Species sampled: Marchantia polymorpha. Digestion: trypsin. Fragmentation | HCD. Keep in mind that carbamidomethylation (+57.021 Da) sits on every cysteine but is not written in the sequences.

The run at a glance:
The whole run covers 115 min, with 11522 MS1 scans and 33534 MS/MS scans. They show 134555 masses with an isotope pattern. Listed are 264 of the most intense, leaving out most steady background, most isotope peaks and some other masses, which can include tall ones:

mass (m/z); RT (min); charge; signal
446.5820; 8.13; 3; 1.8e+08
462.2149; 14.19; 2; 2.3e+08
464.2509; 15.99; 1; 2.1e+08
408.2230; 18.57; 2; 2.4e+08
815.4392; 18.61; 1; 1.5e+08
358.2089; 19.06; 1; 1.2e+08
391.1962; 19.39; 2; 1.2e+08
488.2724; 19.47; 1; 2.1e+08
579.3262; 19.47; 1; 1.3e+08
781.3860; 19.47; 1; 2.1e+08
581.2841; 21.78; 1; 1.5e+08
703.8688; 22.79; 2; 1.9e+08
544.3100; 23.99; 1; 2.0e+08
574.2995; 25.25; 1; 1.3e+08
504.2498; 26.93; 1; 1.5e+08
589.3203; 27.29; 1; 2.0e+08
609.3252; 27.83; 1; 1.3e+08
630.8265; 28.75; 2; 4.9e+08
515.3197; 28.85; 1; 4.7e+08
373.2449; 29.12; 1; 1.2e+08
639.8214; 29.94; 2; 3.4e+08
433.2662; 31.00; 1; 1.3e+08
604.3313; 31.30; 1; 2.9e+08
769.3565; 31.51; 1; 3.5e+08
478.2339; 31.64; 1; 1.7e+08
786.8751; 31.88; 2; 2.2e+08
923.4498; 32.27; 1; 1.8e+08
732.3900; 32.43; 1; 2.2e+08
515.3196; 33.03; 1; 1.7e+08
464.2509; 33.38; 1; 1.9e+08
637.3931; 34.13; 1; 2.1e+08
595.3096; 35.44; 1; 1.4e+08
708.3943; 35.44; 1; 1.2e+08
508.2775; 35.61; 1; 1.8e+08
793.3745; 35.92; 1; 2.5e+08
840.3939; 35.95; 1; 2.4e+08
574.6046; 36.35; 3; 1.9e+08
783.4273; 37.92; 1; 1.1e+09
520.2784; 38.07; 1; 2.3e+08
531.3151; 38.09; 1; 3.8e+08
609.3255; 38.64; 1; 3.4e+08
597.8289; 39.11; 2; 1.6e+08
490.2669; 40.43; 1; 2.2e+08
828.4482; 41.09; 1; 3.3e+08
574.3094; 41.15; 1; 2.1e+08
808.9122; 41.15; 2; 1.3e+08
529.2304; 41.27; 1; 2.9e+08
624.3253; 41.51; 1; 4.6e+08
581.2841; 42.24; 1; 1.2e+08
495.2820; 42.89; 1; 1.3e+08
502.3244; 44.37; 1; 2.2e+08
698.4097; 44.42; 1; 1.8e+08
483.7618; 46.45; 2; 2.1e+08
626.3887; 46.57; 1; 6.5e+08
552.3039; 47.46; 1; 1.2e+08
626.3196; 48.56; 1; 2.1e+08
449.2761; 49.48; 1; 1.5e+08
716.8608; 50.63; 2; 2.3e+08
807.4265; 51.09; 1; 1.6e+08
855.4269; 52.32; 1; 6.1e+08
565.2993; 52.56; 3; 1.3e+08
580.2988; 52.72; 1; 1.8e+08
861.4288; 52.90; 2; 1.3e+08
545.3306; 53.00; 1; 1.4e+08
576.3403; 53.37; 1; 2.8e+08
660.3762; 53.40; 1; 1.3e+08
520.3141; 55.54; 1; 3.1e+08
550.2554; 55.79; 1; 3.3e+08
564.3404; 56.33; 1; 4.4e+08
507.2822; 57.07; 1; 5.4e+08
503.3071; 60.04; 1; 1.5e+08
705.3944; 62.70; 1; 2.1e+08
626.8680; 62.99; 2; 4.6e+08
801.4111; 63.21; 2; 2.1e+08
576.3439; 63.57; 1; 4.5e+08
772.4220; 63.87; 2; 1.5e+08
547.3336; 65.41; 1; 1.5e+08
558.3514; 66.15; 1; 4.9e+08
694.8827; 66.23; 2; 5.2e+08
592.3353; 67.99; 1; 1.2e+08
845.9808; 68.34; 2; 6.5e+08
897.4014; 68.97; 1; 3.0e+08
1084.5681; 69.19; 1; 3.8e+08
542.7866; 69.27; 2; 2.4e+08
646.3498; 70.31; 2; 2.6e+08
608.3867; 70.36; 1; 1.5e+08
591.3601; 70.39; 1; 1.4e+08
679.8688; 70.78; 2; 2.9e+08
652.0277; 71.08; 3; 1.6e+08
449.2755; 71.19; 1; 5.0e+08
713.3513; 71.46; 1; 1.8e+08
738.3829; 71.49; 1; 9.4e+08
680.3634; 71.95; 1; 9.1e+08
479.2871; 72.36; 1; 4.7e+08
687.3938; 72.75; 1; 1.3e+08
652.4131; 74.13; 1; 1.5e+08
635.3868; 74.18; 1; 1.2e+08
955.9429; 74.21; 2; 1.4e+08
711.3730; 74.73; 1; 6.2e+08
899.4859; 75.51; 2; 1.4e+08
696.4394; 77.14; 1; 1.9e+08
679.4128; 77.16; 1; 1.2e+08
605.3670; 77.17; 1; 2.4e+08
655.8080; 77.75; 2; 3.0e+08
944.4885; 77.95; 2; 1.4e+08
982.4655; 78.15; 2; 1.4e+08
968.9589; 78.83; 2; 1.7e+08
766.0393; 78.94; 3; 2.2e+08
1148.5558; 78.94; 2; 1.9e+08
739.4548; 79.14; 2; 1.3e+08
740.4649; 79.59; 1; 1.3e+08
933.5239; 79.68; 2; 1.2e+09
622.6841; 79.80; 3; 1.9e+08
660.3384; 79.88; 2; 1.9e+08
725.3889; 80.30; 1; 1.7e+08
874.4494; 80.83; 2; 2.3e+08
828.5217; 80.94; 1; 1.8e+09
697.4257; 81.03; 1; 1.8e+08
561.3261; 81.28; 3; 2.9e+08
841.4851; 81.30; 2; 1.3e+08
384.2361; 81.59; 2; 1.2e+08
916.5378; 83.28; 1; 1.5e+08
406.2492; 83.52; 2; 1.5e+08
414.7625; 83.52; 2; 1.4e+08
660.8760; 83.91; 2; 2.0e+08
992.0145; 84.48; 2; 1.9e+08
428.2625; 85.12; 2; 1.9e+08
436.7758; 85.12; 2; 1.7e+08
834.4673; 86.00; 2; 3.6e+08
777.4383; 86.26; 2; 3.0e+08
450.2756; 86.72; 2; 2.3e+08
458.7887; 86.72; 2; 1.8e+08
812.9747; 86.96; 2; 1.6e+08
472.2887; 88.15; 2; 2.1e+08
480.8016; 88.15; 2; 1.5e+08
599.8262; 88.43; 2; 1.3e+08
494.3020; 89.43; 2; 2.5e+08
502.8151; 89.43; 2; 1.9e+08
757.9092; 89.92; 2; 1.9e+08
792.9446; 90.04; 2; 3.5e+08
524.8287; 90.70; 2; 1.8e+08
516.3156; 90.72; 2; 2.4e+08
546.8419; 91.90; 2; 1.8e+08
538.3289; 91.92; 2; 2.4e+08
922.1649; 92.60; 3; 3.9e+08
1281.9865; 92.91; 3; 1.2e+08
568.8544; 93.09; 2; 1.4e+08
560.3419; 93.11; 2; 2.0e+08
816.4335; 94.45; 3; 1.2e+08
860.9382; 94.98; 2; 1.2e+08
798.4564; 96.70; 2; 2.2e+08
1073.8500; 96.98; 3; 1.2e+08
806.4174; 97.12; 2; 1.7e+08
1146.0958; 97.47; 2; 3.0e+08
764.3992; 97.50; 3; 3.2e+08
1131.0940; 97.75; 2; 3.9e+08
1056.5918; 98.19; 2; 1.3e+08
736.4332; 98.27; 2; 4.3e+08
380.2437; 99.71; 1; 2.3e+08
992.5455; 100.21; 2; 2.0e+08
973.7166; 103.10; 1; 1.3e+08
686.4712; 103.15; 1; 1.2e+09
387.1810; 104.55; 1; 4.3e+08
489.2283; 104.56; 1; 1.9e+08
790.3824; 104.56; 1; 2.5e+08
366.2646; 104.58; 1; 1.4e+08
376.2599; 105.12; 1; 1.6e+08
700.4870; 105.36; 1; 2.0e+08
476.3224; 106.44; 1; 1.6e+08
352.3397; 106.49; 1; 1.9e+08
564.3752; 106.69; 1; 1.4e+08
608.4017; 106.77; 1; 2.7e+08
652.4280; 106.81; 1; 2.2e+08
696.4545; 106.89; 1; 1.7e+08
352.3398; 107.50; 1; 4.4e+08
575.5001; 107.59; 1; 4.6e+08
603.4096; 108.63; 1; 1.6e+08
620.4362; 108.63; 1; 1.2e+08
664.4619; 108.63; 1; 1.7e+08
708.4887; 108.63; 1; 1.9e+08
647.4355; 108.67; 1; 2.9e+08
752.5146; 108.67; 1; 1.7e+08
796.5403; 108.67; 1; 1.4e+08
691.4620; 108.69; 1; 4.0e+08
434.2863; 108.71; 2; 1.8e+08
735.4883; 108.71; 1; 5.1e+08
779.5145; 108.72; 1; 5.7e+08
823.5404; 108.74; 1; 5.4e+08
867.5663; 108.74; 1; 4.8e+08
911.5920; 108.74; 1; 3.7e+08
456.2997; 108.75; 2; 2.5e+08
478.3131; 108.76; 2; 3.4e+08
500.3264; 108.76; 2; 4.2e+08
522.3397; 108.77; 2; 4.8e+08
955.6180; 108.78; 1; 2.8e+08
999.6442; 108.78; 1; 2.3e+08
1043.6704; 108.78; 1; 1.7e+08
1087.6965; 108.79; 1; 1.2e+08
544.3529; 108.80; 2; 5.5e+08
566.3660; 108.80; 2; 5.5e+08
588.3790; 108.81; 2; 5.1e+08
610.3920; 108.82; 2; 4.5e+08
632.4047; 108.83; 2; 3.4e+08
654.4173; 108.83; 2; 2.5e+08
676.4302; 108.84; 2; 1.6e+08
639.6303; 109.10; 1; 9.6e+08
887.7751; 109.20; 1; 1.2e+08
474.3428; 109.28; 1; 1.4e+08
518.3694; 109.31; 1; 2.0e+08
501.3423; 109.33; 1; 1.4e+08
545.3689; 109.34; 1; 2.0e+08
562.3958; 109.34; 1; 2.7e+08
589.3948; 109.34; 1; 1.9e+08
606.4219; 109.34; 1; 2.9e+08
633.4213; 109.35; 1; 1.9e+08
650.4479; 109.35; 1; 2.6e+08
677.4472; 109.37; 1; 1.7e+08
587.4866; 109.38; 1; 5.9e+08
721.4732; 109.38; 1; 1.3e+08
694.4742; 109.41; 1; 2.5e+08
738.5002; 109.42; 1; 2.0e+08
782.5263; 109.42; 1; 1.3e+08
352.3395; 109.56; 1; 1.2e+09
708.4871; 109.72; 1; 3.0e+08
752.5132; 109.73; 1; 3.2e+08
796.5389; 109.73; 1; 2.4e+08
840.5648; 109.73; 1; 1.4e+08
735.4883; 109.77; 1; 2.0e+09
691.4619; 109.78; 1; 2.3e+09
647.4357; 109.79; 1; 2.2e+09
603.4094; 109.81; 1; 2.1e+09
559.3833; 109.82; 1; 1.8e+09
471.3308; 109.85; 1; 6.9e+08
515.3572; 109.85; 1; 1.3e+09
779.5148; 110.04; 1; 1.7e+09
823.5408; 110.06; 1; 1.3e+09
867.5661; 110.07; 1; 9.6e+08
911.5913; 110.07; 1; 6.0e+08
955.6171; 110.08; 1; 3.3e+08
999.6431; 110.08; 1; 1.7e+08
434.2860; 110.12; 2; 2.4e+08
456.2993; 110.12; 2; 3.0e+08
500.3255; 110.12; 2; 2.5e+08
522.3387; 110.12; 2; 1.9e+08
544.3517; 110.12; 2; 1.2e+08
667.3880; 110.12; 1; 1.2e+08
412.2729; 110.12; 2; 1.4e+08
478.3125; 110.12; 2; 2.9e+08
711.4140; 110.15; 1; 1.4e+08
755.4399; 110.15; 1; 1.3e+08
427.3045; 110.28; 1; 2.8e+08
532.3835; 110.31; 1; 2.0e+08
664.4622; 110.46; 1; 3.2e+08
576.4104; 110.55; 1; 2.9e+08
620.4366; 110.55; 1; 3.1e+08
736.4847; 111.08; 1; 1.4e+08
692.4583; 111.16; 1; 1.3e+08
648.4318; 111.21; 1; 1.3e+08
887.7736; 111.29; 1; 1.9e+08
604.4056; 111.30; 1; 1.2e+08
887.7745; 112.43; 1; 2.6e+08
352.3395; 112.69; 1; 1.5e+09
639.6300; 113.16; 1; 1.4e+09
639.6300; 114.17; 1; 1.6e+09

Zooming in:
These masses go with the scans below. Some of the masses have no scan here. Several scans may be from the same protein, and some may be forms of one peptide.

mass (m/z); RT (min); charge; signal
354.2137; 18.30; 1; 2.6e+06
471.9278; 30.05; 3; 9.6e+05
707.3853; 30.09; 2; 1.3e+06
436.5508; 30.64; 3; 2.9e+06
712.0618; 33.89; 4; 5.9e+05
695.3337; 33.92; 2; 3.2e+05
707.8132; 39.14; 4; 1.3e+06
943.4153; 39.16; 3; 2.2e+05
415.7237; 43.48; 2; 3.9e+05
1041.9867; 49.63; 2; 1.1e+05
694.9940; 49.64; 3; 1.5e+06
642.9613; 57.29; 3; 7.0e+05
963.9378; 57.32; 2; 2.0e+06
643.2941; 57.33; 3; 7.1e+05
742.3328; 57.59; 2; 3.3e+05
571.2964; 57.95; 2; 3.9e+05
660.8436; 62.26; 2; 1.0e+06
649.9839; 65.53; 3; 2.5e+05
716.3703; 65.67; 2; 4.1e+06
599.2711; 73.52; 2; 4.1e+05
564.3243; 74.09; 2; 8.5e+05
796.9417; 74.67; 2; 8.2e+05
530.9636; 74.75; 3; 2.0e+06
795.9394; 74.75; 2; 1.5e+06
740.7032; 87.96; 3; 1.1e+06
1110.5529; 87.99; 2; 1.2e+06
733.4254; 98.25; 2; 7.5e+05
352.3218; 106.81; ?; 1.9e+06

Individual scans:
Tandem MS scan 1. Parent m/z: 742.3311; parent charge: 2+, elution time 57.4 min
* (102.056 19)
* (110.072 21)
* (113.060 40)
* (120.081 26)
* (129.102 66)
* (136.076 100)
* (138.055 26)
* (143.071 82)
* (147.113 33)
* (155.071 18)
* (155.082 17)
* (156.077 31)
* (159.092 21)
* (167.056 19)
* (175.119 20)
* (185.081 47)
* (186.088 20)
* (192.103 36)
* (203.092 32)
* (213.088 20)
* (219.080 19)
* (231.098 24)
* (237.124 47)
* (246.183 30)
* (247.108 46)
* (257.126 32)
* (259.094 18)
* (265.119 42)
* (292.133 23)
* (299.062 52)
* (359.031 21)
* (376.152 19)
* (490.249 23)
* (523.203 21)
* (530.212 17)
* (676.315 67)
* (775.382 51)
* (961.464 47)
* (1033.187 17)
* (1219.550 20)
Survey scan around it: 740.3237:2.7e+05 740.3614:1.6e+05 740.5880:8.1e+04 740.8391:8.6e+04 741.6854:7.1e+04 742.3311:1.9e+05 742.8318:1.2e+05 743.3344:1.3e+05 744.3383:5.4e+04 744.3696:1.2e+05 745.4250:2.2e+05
Assigned peaks: y1+ (147.113), y2+ (246.183), y4+ (490.249), y6+ (676.315), y7+ (775.382), y8+ (961.464), y10+ (1219.550), b2+ (265.119), b4+ (523.203), y1-H2O+ (129.102), b2-H2O+ (247.108), b3-H2O+ (376.152), a2+ (237.124), internal TE-H2O (213.088), internal TE (231.098), internal EE (259.094), imm(E) (102.056), imm(Y) (136.076), imm(W) (159.092)
Leading candidate: YTEEWVADEDVK, probability 99%
Protein: Fe2OG dioxygenase domain-containing protein (Mp_5g06530, A0AAF6BFL5)

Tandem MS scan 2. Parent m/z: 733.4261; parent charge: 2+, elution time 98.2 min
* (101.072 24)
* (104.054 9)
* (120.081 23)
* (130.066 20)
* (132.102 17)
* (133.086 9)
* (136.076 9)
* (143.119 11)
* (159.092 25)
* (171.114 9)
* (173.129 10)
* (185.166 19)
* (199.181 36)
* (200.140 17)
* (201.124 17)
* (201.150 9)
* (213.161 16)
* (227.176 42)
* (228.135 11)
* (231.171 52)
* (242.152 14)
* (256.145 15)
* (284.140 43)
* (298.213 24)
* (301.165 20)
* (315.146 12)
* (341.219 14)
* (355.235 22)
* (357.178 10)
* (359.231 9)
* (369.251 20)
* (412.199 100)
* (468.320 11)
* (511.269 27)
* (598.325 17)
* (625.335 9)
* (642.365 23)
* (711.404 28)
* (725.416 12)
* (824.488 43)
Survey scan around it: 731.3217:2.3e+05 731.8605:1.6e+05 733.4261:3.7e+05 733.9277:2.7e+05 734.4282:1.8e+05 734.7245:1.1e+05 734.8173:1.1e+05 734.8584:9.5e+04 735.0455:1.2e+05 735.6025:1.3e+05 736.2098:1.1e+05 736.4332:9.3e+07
Assigned peaks: y1+ (132.102), y2+ (231.171), y3+ (359.231), y5+ (642.365), b2+ (227.176), b3+ (298.213), b4+ (369.251), b5+ (468.320), b7+ (711.404), b8+ (824.488), y2-H2O+ (213.161), y3-H2O+ (341.219), y5-NH3+ (625.335), a2+ (199.181), internal AAV (242.152), internal LAAV (355.235), internal DQL (357.178), internal PWQ (412.199), internal PWQV (511.269), imm(Q) (101.072), imm(W) (159.092)
Leading candidate: LLAAVDQLPWQVL, probability 99%
Protein: Fe2OG dioxygenase domain-containing protein (Mp_5g06530, A0AAF6BFL5)

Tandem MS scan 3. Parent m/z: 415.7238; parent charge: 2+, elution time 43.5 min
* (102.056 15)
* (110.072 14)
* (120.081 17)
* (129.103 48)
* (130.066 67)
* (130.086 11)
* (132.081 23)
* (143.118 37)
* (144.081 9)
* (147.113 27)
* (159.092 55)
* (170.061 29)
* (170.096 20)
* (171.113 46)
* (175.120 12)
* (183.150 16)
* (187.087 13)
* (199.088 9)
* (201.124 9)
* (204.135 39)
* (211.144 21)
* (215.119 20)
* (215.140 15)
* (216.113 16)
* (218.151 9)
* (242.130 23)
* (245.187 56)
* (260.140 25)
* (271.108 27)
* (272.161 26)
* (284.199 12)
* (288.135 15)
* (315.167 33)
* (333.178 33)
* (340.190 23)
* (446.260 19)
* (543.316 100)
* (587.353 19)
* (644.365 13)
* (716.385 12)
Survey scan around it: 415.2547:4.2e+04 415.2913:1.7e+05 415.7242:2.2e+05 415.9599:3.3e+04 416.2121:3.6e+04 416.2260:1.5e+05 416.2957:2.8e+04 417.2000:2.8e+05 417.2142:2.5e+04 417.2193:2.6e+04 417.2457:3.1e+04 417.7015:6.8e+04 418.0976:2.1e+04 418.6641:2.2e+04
Assigned peaks: y1+ (147.113), y2+ (204.135), y3+ (333.178), y4+ (446.260), y5+ (543.316), y5++ (272.161), y6+ (644.365), b2+ (288.135), y1-H2O+ (129.103), y1-NH3+ (130.086), y3-H2O+ (315.167), y4-NH3++ (215.119), a2+ (260.140), internal PL-CO (183.150), internal PL (211.144), internal PLE (340.190), imm(E) (102.056), imm(W) (159.092)
Leading candidate: WTPLEGK, probability 99%
Protein: Fe2OG dioxygenase domain-containing protein (Mp_5g06530, A0AAF6BFL5)

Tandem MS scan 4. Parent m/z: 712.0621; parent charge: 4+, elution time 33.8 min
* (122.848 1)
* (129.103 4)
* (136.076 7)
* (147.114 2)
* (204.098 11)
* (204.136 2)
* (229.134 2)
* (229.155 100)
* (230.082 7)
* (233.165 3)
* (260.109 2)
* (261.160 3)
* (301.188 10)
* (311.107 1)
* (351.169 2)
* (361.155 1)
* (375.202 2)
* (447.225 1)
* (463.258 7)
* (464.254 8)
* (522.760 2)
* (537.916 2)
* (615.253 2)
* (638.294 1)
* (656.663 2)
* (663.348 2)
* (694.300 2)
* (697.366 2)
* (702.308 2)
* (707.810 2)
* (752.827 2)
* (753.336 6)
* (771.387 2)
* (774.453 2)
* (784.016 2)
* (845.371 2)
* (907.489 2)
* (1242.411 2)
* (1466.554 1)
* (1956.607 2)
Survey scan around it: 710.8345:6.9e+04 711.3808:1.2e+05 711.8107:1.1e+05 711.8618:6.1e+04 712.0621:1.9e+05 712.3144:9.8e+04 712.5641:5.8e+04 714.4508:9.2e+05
Assigned peaks: y1+ (147.114), y2+ (204.136), y3+ (301.188), y10++ (522.760), y13++ (702.308), y14++ (752.827), y24+++ (845.371), b2+ (311.107), y1-H2O+ (129.103), b3-CH4SO+ (361.155), b6-NH3+ (694.300), imm(Y) (136.076), y14++ 13C (753.336)
Leading candidate: YM[Oxidation]NASKEESGNLTEDDDRGSDNVPGK at M+1, probability 85% or something else, probability 15%
Protein: Fe2OG dioxygenase domain-containing protein (Mp_5g06530, A0AAF6BFL5)

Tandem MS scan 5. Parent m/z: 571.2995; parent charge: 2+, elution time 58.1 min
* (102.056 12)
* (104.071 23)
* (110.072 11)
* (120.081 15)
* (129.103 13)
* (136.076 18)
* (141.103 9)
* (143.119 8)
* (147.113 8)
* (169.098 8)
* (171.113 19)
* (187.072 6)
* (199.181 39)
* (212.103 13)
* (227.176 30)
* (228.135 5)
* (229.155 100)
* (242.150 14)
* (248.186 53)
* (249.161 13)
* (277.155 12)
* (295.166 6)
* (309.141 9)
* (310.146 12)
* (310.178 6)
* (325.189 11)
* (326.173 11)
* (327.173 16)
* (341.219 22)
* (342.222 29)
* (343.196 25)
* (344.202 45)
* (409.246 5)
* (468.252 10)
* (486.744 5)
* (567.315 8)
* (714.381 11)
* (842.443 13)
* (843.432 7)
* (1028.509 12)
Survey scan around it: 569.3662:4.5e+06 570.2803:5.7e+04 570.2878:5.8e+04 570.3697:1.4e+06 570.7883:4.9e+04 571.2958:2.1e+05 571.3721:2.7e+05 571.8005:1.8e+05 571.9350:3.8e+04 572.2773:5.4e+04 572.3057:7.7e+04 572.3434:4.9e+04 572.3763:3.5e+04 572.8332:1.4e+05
Assigned peaks: y1+ (147.113), y2+ (310.178), y3+ (409.246), y5+ (567.315), y6+ (714.381), y8+ (842.443), y10+ (1028.509), b2+ (171.113), y1-H2O+ (129.103), a2+ (143.119), imm(E) (102.056), imm(F) (120.081), imm(Y) (136.076)
Leading candidate: LGEGAFGTVYK, probability 99%
Protein: non-specific serine/threonine protein kinase (AXG93_3873s1330, A0A176VKU9)

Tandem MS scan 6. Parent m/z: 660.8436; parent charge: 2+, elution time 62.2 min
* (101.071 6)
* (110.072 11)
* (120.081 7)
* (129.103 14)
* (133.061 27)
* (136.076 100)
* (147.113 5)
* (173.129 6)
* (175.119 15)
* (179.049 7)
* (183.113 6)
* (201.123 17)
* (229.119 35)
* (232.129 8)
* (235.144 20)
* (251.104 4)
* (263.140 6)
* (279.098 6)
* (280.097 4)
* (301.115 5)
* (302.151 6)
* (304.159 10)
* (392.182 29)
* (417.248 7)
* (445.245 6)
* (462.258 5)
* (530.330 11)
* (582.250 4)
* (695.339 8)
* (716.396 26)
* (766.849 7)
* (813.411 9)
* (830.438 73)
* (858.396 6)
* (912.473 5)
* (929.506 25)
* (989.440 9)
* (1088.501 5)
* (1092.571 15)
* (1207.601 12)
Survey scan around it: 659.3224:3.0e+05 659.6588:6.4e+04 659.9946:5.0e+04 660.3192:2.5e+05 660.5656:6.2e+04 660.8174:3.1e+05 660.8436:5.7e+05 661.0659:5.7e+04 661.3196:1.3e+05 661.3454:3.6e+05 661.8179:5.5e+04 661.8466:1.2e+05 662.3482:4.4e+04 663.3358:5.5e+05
Assigned peaks: y1+ (175.119), y2+ (304.159), y3+ (417.248), y4+ (530.330), y6+ (716.396), y7+ (830.438), y8+ (929.506), y9+ (1092.571), y10+ (1207.601), b2+ (229.119), b3+ (392.182), y7-NH3+ (813.411), y8-NH3+ (912.473), a2+ (201.123), internal YV-CO (235.144), internal DY-CO (251.104), internal YV (263.140), internal DY (279.098), internal NGE (301.115), imm(Y) (136.076)
Leading candidate: IDYVNGEIIER, probability 99%
Protein: Fe2OG dioxygenase domain-containing protein (Mp_5g06530, A0AAF6BFL5)

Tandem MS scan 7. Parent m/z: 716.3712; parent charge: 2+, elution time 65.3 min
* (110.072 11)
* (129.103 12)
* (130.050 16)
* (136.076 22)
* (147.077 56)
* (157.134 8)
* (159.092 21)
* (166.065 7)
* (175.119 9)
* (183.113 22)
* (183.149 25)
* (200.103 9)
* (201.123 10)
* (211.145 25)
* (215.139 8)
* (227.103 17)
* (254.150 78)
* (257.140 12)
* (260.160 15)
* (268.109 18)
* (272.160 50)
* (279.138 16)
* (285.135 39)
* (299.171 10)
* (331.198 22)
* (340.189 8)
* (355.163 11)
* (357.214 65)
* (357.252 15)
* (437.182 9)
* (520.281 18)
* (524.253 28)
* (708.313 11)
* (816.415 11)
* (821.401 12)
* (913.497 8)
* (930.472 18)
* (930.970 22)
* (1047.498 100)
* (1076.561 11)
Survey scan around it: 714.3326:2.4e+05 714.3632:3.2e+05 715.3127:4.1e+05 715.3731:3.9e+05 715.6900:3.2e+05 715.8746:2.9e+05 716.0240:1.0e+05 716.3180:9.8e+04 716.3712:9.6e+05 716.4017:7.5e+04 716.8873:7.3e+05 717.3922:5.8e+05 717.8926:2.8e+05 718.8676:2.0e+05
Assigned peaks: y1+ (175.119), y6+ (708.313), y7+ (821.401), y9+ (1047.498), y9++ (524.253), b2+ (201.123), b3+ (272.160), b2-H2O+ (183.113), b3-H2O+ (254.150), internal LPE (340.189)
Leading candidate: LSALPELTSSEER, probability 99%
Protein: Fe2OG dioxygenase domain-containing protein (Mp_5g06530, A0AAF6BFL5)

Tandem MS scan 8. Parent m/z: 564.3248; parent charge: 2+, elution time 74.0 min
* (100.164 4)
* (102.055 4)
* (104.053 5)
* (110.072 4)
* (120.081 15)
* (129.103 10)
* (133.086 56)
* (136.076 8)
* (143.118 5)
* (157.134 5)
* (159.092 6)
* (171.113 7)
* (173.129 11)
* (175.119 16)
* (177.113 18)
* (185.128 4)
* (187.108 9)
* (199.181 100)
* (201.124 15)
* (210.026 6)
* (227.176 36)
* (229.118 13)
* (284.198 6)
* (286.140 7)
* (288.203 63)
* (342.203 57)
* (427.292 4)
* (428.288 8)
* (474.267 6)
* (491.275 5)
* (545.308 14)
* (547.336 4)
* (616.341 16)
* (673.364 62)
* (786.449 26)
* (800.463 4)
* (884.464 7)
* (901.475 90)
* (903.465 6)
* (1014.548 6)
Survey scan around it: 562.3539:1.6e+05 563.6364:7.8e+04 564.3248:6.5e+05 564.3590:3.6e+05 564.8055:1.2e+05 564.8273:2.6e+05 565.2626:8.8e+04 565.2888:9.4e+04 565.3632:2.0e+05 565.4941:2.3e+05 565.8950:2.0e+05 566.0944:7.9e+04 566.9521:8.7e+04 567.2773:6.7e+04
Assigned peaks: y1+ (175.119), y2+ (288.203), y4+ (474.267), y5+ (545.308), y6+ (616.341), y7+ (673.364), y8+ (786.449), y9+ (901.475), b2+ (227.176), b3+ (342.203), a2+ (199.181), internal LG-CO (143.118), internal LG (171.113), internal ID-CO (201.124), internal ID (229.118), internal DLG (286.140)
Leading candidate: IIDLGAAADLR, probability 99%
Protein: non-specific serine/threonine protein kinase (AXG93_3873s1330, A0A176VKU9)

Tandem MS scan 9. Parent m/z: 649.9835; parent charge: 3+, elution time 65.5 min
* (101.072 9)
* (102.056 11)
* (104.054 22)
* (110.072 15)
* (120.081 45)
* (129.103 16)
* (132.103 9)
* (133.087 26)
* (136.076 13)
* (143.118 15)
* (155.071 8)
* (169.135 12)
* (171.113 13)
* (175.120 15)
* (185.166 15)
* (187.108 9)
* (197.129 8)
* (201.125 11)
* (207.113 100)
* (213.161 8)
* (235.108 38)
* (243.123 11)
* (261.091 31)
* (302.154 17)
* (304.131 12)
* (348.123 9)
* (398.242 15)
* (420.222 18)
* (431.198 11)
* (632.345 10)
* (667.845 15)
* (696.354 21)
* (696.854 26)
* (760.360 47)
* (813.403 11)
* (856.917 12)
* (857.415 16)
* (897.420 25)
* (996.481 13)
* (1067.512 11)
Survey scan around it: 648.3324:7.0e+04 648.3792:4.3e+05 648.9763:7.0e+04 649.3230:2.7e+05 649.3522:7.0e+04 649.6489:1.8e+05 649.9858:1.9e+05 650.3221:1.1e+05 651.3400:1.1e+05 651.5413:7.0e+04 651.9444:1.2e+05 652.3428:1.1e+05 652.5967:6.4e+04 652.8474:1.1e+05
Assigned peaks: y1+ (175.120), y4+ (420.222), y8+ (760.360), y9+ (897.420), y10+ (996.481), y11+ (1067.512), y14++ (667.845), y15++ (696.354), y17++ (813.403), y18++ (856.917), b2+ (235.108), b3-H2O+ (304.131), a2+ (207.113), internal VA-CO (143.118), internal PV-CO (169.135), internal VA (171.113), internal PV (197.129), imm(H) (110.072), imm(F) (120.081), y15++ 13C (696.854), y18++ 13C (857.415)
Leading candidate: SFSSFGPVAAVHPAGDSGTR at M+1, probability 99%
Protein: Fe2OG dioxygenase domain-containing protein (Mp_5g06530, A0AAF6BFL5)

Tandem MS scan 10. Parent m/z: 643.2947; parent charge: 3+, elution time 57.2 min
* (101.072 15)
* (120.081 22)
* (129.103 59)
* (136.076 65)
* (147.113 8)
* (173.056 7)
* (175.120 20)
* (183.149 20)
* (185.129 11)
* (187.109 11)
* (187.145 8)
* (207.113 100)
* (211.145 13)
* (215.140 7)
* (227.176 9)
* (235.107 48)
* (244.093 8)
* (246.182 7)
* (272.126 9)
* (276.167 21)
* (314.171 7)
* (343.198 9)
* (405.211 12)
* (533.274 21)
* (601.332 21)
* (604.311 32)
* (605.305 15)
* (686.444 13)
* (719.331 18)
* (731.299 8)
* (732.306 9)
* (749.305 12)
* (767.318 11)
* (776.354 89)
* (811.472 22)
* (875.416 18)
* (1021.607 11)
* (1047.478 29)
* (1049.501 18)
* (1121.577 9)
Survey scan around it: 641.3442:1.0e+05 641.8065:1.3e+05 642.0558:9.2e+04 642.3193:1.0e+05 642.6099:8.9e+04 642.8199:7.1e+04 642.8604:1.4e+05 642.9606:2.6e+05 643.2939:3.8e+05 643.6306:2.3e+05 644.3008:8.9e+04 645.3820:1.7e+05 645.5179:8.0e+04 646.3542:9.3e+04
Assigned peaks: y1+ (175.120), y2+ (276.167), y3+ (405.211), y4+ (533.274), y5+ (604.311), y6+ (719.331), y7+ (776.354), y8+ (875.416), y10+ (1047.478), b2+ (235.107), b7+ (767.318), b7-H2O+ (749.305), a2+ (207.113), internal GD (173.056), internal TI-CO (187.145), internal TI (215.140), internal DQ (244.093), internal GDV (272.126), internal QTI (343.198), imm(Q) (101.072), imm(F) (120.081)
Leading candidate: SFSTDQTIGDVGDAQETR at M+1, probability 99%
Protein: Fe2OG dioxygenase domain-containing protein (Mp_5g06530, A0AAF6BFL5)

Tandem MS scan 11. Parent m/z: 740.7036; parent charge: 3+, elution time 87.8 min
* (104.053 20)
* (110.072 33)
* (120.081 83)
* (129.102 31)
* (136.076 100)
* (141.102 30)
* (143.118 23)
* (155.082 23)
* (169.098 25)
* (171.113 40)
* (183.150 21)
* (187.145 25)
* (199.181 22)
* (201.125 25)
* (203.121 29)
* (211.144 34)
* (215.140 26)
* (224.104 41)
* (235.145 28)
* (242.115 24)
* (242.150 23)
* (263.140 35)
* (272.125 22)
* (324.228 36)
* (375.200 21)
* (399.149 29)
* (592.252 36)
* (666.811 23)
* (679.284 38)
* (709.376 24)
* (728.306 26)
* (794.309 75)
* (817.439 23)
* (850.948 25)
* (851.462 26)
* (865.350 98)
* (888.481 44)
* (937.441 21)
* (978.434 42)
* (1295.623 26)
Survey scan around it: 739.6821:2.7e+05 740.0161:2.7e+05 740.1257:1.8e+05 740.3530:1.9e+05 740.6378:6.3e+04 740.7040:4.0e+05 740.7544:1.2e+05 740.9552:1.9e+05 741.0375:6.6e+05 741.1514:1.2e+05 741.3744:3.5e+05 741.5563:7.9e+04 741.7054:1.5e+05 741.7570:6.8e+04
Assigned peaks: y4+ (375.200), y6+ (592.252), y7+ (679.284), y8+ (794.309), y9+ (865.350), y10+ (978.434), y14++ (666.811), b2+ (171.113), b3+ (242.150), b8+ (817.439), b9+ (888.481), y1-H2O+ (129.102), a2+ (143.118), internal AP-CO (141.102), internal PG (155.082), internal AP (169.098), internal SL (201.125), internal PGS-H2O (224.104), internal PGS (242.115), imm(F) (120.081)
Leading candidate: VAAFLDSLAPGSIIADSGCGNGK, probability 90%
Protein: Fe2OG dioxygenase domain-containing protein (Mp_5g06530, A0AAF6BFL5)

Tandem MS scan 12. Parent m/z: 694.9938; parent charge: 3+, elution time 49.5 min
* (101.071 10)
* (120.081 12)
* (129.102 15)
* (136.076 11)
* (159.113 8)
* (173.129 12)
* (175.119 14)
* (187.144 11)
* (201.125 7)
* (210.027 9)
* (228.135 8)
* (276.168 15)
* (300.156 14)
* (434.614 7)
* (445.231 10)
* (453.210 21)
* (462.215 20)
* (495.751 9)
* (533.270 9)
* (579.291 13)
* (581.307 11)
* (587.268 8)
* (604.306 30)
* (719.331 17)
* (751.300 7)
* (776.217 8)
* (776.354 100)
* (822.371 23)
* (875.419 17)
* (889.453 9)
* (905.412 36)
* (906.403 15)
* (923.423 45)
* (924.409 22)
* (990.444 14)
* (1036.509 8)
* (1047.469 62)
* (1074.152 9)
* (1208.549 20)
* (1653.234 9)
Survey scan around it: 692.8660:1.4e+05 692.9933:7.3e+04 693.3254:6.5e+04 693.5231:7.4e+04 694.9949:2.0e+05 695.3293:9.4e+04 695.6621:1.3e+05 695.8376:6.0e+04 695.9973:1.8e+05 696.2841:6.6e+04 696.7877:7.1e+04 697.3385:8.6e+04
Assigned peaks: y1+ (175.119), y2+ (276.168), y4+ (533.270), y5+ (604.306), y6+ (719.331), y7+ (776.354), y8+ (875.419), y9+ (990.444), y10+ (1047.469), b5+ (579.291), b7+ (822.371), b8+ (923.423), b8++ (462.215), b9+ (1036.509), b11+ (1208.549), b8-H2O+ (905.412), b8-NH3+ (906.403), b8-H2O++ (453.210), imm(Q) (101.071), imm(F) (120.081)
Leading candidate: RSFSTDQTIGDVGDAQETR, probability 99%
Protein: Fe2OG dioxygenase domain-containing protein (Mp_5g06530, A0AAF6BFL5)

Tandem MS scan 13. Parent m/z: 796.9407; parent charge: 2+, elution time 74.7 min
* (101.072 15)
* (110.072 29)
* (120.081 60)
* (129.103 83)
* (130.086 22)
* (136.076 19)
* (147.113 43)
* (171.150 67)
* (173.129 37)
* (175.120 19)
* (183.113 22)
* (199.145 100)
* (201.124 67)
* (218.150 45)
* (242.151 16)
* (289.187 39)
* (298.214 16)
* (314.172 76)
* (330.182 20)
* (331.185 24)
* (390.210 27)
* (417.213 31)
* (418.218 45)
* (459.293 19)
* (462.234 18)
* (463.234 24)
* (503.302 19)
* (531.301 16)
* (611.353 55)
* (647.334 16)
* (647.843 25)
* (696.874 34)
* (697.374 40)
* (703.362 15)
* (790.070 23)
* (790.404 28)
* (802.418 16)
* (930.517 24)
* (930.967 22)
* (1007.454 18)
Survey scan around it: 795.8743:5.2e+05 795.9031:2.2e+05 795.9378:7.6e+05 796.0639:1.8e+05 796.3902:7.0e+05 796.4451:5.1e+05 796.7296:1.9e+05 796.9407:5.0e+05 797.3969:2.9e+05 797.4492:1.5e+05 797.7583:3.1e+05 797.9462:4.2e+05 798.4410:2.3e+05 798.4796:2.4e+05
Assigned peaks: y1+ (147.113), y2+ (218.150), y3+ (289.187), y5+ (459.293), y7+ (703.362), y9+ (930.517), y12++ (647.334), y13++ (696.874), b2+ (199.145), b3+ (298.214), y1-H2O+ (129.103), y1-NH3+ (130.086), y2-NH3+ (201.124), a2+ (171.150), internal AVA (242.151), imm(F) (120.081), y13++ 13C (697.374)
Leading candidate: VVVSFEKVEDAVAAK at M+2, probability 99%
Protein: Fe2OG dioxygenase domain-containing protein (Mp_5g06530, A0AAF6BFL5)

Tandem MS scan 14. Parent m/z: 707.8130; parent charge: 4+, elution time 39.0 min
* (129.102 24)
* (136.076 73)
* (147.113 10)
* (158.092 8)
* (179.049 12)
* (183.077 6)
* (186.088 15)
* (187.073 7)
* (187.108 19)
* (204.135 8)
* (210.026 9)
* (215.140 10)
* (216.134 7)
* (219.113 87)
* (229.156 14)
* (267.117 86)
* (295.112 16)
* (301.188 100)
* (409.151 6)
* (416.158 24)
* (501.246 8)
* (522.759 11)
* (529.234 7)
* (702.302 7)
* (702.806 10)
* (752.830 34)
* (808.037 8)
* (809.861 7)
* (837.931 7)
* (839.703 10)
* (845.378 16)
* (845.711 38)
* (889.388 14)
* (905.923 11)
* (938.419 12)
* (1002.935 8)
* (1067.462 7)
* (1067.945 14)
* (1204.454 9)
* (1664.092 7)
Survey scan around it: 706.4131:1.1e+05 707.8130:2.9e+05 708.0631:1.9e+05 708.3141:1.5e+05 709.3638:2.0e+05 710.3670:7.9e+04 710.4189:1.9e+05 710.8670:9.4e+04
Assigned peaks: y1+ (147.113), y2+ (204.135), y3+ (301.188), y10++ (522.759), y13++ (702.302), y14++ (752.830), y18++ (938.419), y19++ (1002.935), y20++ (1067.462), y24+++ (845.378), b2+ (295.112), b3+ (409.151), y1-H2O+ (129.102), y2-NH3+ (187.108), a2+ (267.117), internal NA-CO (158.092), internal NA (186.088), internal LT (215.140), internal SK (216.134), imm(Y) (136.076), y13++ 13C (702.806), y24+++ 13C (845.711)
Leading candidate: YMNASKEESGNLTEDDDRGSDNVPGK, probability 90%
Protein: Fe2OG dioxygenase domain-containing protein (Mp_5g06530, A0AAF6BFL5)

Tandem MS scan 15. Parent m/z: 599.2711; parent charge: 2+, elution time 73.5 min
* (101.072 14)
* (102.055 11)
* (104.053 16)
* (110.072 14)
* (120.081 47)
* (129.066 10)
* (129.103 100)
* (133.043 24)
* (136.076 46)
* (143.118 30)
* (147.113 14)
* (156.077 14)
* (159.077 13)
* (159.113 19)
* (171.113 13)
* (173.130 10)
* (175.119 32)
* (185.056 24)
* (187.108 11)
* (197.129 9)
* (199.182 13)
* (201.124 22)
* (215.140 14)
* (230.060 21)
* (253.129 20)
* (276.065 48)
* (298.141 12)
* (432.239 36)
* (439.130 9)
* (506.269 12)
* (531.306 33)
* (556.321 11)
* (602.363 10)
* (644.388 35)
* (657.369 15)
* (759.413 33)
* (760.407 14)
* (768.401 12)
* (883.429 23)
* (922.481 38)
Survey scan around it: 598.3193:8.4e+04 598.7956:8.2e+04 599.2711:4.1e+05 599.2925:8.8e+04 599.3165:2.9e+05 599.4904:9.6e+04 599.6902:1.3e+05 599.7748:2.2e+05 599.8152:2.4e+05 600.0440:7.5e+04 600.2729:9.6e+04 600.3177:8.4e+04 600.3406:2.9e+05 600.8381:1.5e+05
Assigned peaks: y1+ (175.119), y3+ (432.239), y4+ (531.306), y5+ (644.388), y6+ (759.413), y7+ (922.481), b2+ (276.065), b3+ (439.130), a1+ (133.043), imm(Y) (136.076)
Leading candidate: CDYDLVAWR, probability 99%
Protein: non-specific serine/threonine protein kinase (AXG93_3873s1330, A0A176VKU9)

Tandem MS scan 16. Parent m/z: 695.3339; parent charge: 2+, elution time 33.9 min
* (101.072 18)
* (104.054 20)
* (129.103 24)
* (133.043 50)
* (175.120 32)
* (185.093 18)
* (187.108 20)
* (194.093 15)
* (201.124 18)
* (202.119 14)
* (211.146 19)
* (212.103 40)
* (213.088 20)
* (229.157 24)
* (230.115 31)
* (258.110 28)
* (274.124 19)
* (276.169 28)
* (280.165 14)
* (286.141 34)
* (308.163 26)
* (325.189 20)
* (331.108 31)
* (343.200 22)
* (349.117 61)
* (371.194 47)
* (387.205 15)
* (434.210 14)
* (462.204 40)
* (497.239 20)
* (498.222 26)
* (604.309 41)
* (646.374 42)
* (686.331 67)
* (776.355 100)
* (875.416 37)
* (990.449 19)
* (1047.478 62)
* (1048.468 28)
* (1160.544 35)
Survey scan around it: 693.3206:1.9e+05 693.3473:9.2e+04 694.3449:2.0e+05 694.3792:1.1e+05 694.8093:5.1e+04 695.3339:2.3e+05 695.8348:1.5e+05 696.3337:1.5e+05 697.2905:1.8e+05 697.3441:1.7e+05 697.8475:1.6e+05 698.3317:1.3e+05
Against scan 12, this peptide measures about 693.31 Da lighter. Recurring here: that scan's y1+, y2+, y5+, y7+, y9+ and y10+. Shifted by that mass: scan 12's b8+ to 230.115 (b2+ here), b9+ to 343.200 (b3+ here).
Assigned peaks: y1+ (175.120), y2+ (276.169), y5+ (604.309), y7+ (776.355), y9+ (990.449), y10+ (1047.478), b2+ (230.115), b3+ (343.200), y3-H2O+ (387.205), b2-H2O+ (212.103), b2-NH3+ (213.088), b3-H2O+ (325.189), b5-H2O+ (497.239), b5-NH3+ (498.222), a1+ (101.072), a2+ (202.119), parent-H2O++ (686.331), internal QE (258.110), internal IGD (286.141)
Leading candidate: QTIGDVGDAQETR, probability 99%
Protein: Fe2OG dioxygenase domain-containing protein (Mp_5g06530, A0AAF6BFL5)

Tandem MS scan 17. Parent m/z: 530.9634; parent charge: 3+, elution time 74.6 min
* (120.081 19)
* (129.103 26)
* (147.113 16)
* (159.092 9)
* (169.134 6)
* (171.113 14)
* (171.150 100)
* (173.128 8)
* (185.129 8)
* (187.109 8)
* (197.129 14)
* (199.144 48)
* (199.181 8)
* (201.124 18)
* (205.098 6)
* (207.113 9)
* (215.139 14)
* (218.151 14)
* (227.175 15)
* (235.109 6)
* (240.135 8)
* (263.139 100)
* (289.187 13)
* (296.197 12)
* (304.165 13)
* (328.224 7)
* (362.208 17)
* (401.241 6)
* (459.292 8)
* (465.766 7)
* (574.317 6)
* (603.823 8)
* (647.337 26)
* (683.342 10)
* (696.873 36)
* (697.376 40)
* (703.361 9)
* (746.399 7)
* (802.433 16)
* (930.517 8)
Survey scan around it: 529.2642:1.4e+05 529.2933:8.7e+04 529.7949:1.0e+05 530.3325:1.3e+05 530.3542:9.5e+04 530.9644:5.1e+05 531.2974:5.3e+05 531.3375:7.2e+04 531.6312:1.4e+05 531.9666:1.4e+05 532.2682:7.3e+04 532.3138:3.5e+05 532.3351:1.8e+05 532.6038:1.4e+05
Assigned peaks: y1+ (147.113), y2+ (218.151), y3+ (289.187), y5+ (459.292), y6+ (574.317), y7+ (703.361), y8+ (802.433), y9+ (930.517), y9++ (465.766), y11++ (603.823), y12++ (647.337), y13++ (696.873), y14++ (746.399), b2+ (199.144), y1-H2O+ (129.103), y2-NH3+ (201.124), a2+ (171.150), internal AV (171.113), internal VS (187.109), internal SF-CO (207.113), internal SF (235.109), imm(F) (120.081), y13++ 13C (697.376)
Leading candidate: VVVSFEKVEDAVAAK, probability 99%
Protein: Fe2OG dioxygenase domain-containing protein (Mp_5g06530, A0AAF6BFL5)

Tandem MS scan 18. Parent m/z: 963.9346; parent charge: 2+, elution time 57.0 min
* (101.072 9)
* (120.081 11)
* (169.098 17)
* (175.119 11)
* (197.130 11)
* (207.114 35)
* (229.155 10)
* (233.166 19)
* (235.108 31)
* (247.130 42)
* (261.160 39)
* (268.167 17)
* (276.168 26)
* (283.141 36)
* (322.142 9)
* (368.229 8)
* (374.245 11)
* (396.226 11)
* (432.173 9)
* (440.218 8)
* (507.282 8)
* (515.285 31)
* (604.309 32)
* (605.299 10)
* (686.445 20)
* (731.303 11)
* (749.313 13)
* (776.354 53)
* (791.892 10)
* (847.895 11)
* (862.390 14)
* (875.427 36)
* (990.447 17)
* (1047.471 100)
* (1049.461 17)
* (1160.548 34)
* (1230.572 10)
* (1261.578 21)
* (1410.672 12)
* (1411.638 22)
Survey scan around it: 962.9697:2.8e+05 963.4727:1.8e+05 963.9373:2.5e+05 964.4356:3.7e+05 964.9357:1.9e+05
Compared with scan 12, the neutral mass is about 156.10 Da lighter. The peaks in common include scan 12's y1+, y2+, y5+, y7+, y8+, y9+ and y10+.
Assigned peaks: y1+ (175.119), y2+ (276.168), y5+ (604.309), y7+ (776.354), y8+ (875.427), y9+ (990.447), y10+ (1047.471), y11+ (1160.548), y12+ (1261.578), b2+ (235.108), b3+ (322.142), b7-H2O+ (749.313), b8-H2O+ (862.390), a2+ (207.114), internal STDQ (432.173), imm(Q) (101.072), imm(F) (120.081)
Leading candidate: SFSTDQTIGDVGDAQETR, probability 99%
Protein: Fe2OG dioxygenase domain-containing protein (Mp_5g06530, A0AAF6BFL5)

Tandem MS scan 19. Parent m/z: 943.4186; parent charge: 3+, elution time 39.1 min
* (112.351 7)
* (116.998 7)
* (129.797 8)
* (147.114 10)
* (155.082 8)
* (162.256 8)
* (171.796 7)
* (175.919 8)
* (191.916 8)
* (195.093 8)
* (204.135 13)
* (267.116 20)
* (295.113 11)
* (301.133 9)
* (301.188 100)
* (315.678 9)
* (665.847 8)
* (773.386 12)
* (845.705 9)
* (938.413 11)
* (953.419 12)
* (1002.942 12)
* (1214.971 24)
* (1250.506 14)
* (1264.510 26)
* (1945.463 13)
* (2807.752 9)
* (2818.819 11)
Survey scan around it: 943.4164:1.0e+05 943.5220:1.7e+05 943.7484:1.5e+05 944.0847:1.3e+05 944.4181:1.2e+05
The same neutral mass as scan 14, in a different charge state and at about the same time. Recurring here: that scan's b2+, y1+, y2+, y3+, y18++ and y19++.
Assigned peaks: y1+ (147.114), y2+ (204.135), y3+ (301.188), y8+ (773.386), y18++ (938.413), y19++ (1002.942), b2+ (295.113), b8+ (953.419), b22++ (1214.971), b23++ (1264.510), a2+ (267.116), internal PG (155.082)
Leading candidate: YMNASKEESGNLTEDDDRGSDNVPGK, probability 90%
Protein: Fe2OG dioxygenase domain-containing protein (Mp_5g06530, A0AAF6BFL5)

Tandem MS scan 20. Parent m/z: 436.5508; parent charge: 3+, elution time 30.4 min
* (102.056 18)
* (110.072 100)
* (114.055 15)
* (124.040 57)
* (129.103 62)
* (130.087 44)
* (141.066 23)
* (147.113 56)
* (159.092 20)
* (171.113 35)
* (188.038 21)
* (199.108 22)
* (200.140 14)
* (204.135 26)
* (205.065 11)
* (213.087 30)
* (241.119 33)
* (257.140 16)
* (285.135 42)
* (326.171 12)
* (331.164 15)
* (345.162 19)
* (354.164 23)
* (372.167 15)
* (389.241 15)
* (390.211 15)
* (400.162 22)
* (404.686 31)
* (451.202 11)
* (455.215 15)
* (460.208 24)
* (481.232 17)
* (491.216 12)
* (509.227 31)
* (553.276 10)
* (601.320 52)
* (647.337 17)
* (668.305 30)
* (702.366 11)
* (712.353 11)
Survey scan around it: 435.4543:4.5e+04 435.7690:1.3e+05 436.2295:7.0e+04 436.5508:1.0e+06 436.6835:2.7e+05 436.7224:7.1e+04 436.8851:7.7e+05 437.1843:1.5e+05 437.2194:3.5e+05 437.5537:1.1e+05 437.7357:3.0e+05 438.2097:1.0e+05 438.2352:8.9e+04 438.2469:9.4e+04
Assigned peaks: y1+ (147.113), y3+ (389.241), y5+ (601.320), y6+ (702.366), b2+ (285.135), b3+ (372.167), b4+ (509.227), b6++ (354.164), b8++ (460.208), y1-H2O+ (129.103), y1-NH3+ (130.087), b4-H2O+ (491.216), b6-H2O++ (345.162), b8-H2O++ (451.202), a2+ (257.140), a4+ (481.232), internal PT-CO (171.113), internal PT (199.108), internal PD (213.087), internal PDI (326.171), internal PDIE (455.215), imm(E) (102.056), imm(H) (110.072)
Leading candidate: HFSHPTPDIEK, probability 99%
Protein: Fe2OG dioxygenase domain-containing protein (Mp_5g06530, A0AAF6BFL5)

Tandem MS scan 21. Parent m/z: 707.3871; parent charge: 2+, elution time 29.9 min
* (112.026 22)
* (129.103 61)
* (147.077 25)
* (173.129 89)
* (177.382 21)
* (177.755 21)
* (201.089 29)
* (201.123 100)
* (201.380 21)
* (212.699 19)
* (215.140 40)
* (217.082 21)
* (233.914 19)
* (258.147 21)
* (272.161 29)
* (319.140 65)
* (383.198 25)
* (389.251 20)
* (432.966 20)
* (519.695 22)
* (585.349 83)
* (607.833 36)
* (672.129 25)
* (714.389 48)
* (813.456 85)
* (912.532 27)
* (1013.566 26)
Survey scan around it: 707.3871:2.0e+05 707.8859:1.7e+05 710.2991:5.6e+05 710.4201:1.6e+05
Assigned peaks: y5+ (585.349), y6+ (714.389), y7+ (813.456), y8+ (912.532), y9+ (1013.566), b2+ (201.123), b3+ (272.161), b4-H2O+ (383.198), a2+ (173.129), internal AE (201.089)
Leading candidate: TVAETVVEPANKR, probability 99%
Protein: non-specific serine/threonine protein kinase (AXG93_3873s1330, A0A176VKU9)

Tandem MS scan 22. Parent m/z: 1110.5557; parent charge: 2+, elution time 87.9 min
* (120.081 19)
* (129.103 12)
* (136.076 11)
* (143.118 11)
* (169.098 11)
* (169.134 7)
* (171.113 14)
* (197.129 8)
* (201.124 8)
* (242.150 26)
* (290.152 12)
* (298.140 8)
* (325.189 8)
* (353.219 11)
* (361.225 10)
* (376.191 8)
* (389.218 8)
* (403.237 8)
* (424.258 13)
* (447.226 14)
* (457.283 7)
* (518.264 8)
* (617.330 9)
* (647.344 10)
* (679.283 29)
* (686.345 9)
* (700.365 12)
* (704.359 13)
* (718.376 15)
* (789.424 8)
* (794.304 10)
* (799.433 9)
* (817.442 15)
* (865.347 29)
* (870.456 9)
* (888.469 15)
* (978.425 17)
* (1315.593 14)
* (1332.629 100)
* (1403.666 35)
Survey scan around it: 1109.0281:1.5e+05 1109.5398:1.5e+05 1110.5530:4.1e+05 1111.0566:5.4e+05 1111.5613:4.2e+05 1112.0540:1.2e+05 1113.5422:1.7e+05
The same neutral mass as scan 11, in a different charge state and at about the same time. Shared peaks include that scan's b2+, b3+, b8+, b9+, y7+, y8+, y9+ and y10+.
Assigned peaks: y7+ (679.283), y8+ (794.304), y9+ (865.347), y10+ (978.425), y14+ (1332.629), y15+ (1403.666), b2+ (171.113), b3+ (242.150), b4+ (389.218), b6+ (617.330), b7+ (704.359), b8+ (817.442), b9+ (888.469), y1-H2O+ (129.103), y14-NH3+ (1315.593), b7-H2O+ (686.345), b8-H2O+ (799.433), b9-H2O+ (870.456), a2+ (143.118), a4+ (361.225), internal AP (169.098), internal SL (201.124), internal AAF (290.152), internal AAFL (403.237), internal AFLD (447.226), imm(F) (120.081)
Leading candidate: VAAFLDSLAPGSIIADSGCGNGK, probability 99%
Protein: Fe2OG dioxygenase domain-containing protein (Mp_5g06530, A0AAF6BFL5)

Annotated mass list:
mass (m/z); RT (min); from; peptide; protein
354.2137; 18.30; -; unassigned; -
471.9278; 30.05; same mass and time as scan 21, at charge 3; TVAETVVEPANKR; non-specific serine/threonine protein kinase (A0A176VKU9)
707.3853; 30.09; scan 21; TVAETVVEPANKR; non-specific serine/threonine protein kinase (A0A176VKU9)
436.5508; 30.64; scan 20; HFSHPTPDIEK; Fe2OG dioxygenase domain-containing protein (A0AAF6BFL5)
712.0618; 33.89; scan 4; YM[Oxidation]NASKEESGNLTEDDDRGSDNVPGK at M+1; Fe2OG dioxygenase domain-containing protein (A0AAF6BFL5)
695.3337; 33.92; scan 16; QTIGDVGDAQETR; Fe2OG dioxygenase domain-containing protein (A0AAF6BFL5)
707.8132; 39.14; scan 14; YMNASKEESGNLTEDDDRGSDNVPGK; Fe2OG dioxygenase domain-containing protein (A0AAF6BFL5)
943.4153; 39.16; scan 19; YMNASKEESGNLTEDDDRGSDNVPGK; Fe2OG dioxygenase domain-containing protein (A0AAF6BFL5)
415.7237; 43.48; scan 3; WTPLEGK; Fe2OG dioxygenase domain-containing protein (A0AAF6BFL5)
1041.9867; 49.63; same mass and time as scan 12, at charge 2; RSFSTDQTIGDVGDAQETR; Fe2OG dioxygenase domain-containing protein (A0AAF6BFL5)
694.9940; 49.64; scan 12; RSFSTDQTIGDVGDAQETR; Fe2OG dioxygenase domain-containing protein (A0AAF6BFL5)
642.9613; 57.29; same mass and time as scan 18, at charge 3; SFSTDQTIGDVGDAQETR; Fe2OG dioxygenase domain-containing protein (A0AAF6BFL5)
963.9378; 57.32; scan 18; SFSTDQTIGDVGDAQETR; Fe2OG dioxygenase domain-containing protein (A0AAF6BFL5)
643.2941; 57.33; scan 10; SFSTDQTIGDVGDAQETR at M+1; Fe2OG dioxygenase domain-containing protein (A0AAF6BFL5)
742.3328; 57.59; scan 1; YTEEWVADEDVK; Fe2OG dioxygenase domain-containing protein (A0AAF6BFL5)
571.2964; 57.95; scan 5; LGEGAFGTVYK; non-specific serine/threonine protein kinase (A0A176VKU9)
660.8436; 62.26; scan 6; IDYVNGEIIER; Fe2OG dioxygenase domain-containing protein (A0AAF6BFL5)
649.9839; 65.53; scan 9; SFSSFGPVAAVHPAGDSGTR at M+1; Fe2OG dioxygenase domain-containing protein (A0AAF6BFL5)
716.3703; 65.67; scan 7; LSALPELTSSEER; Fe2OG dioxygenase domain-containing protein (A0AAF6BFL5)
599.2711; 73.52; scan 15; CDYDLVAWR; non-specific serine/threonine protein kinase (A0A176VKU9)
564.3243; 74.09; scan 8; IIDLGAAADLR; non-specific serine/threonine protein kinase (A0A176VKU9)
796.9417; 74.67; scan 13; VVVSFEKVEDAVAAK at M+2; Fe2OG dioxygenase domain-containing protein (A0AAF6BFL5)
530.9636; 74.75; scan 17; VVVSFEKVEDAVAAK; Fe2OG dioxygenase domain-containing protein (A0AAF6BFL5)
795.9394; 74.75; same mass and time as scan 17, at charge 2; VVVSFEKVEDAVAAK; Fe2OG dioxygenase domain-containing protein (A0AAF6BFL5)
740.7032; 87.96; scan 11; VAAFLDSLAPGSIIADSGCGNGK; Fe2OG dioxygenase domain-containing protein (A0AAF6BFL5)
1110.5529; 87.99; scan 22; VAAFLDSLAPGSIIADSGCGNGK; Fe2OG dioxygenase domain-containing protein (A0AAF6BFL5)
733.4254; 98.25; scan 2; LLAAVDQLPWQVL; Fe2OG dioxygenase domain-containing protein (A0AAF6BFL5)
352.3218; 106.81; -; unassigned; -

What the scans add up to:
- Scans 1, 2, 3, 4, 6, 7, 9, 10, 11, 12, 13, 14, 16, 17, 18, 19, 20 and 22: 13 peptides of Fe2OG dioxygenase domain-containing protein (Mp_5g06530, A0AAF6BFL5). These scans cover residues 48-82, 144-156, 195-207, 255-280, 315-325, 408-426, 440-450, 475-497 and 595-613 of its 763 residues.
- Scans 5, 8, 15 and 21: 4 peptides of non-specific serine/threonine protein kinase (AXG93_3873s1330, A0A176VKU9). These scans cover residues 164-174, 322-332, 418-426 and 563-575 of its 586 residues.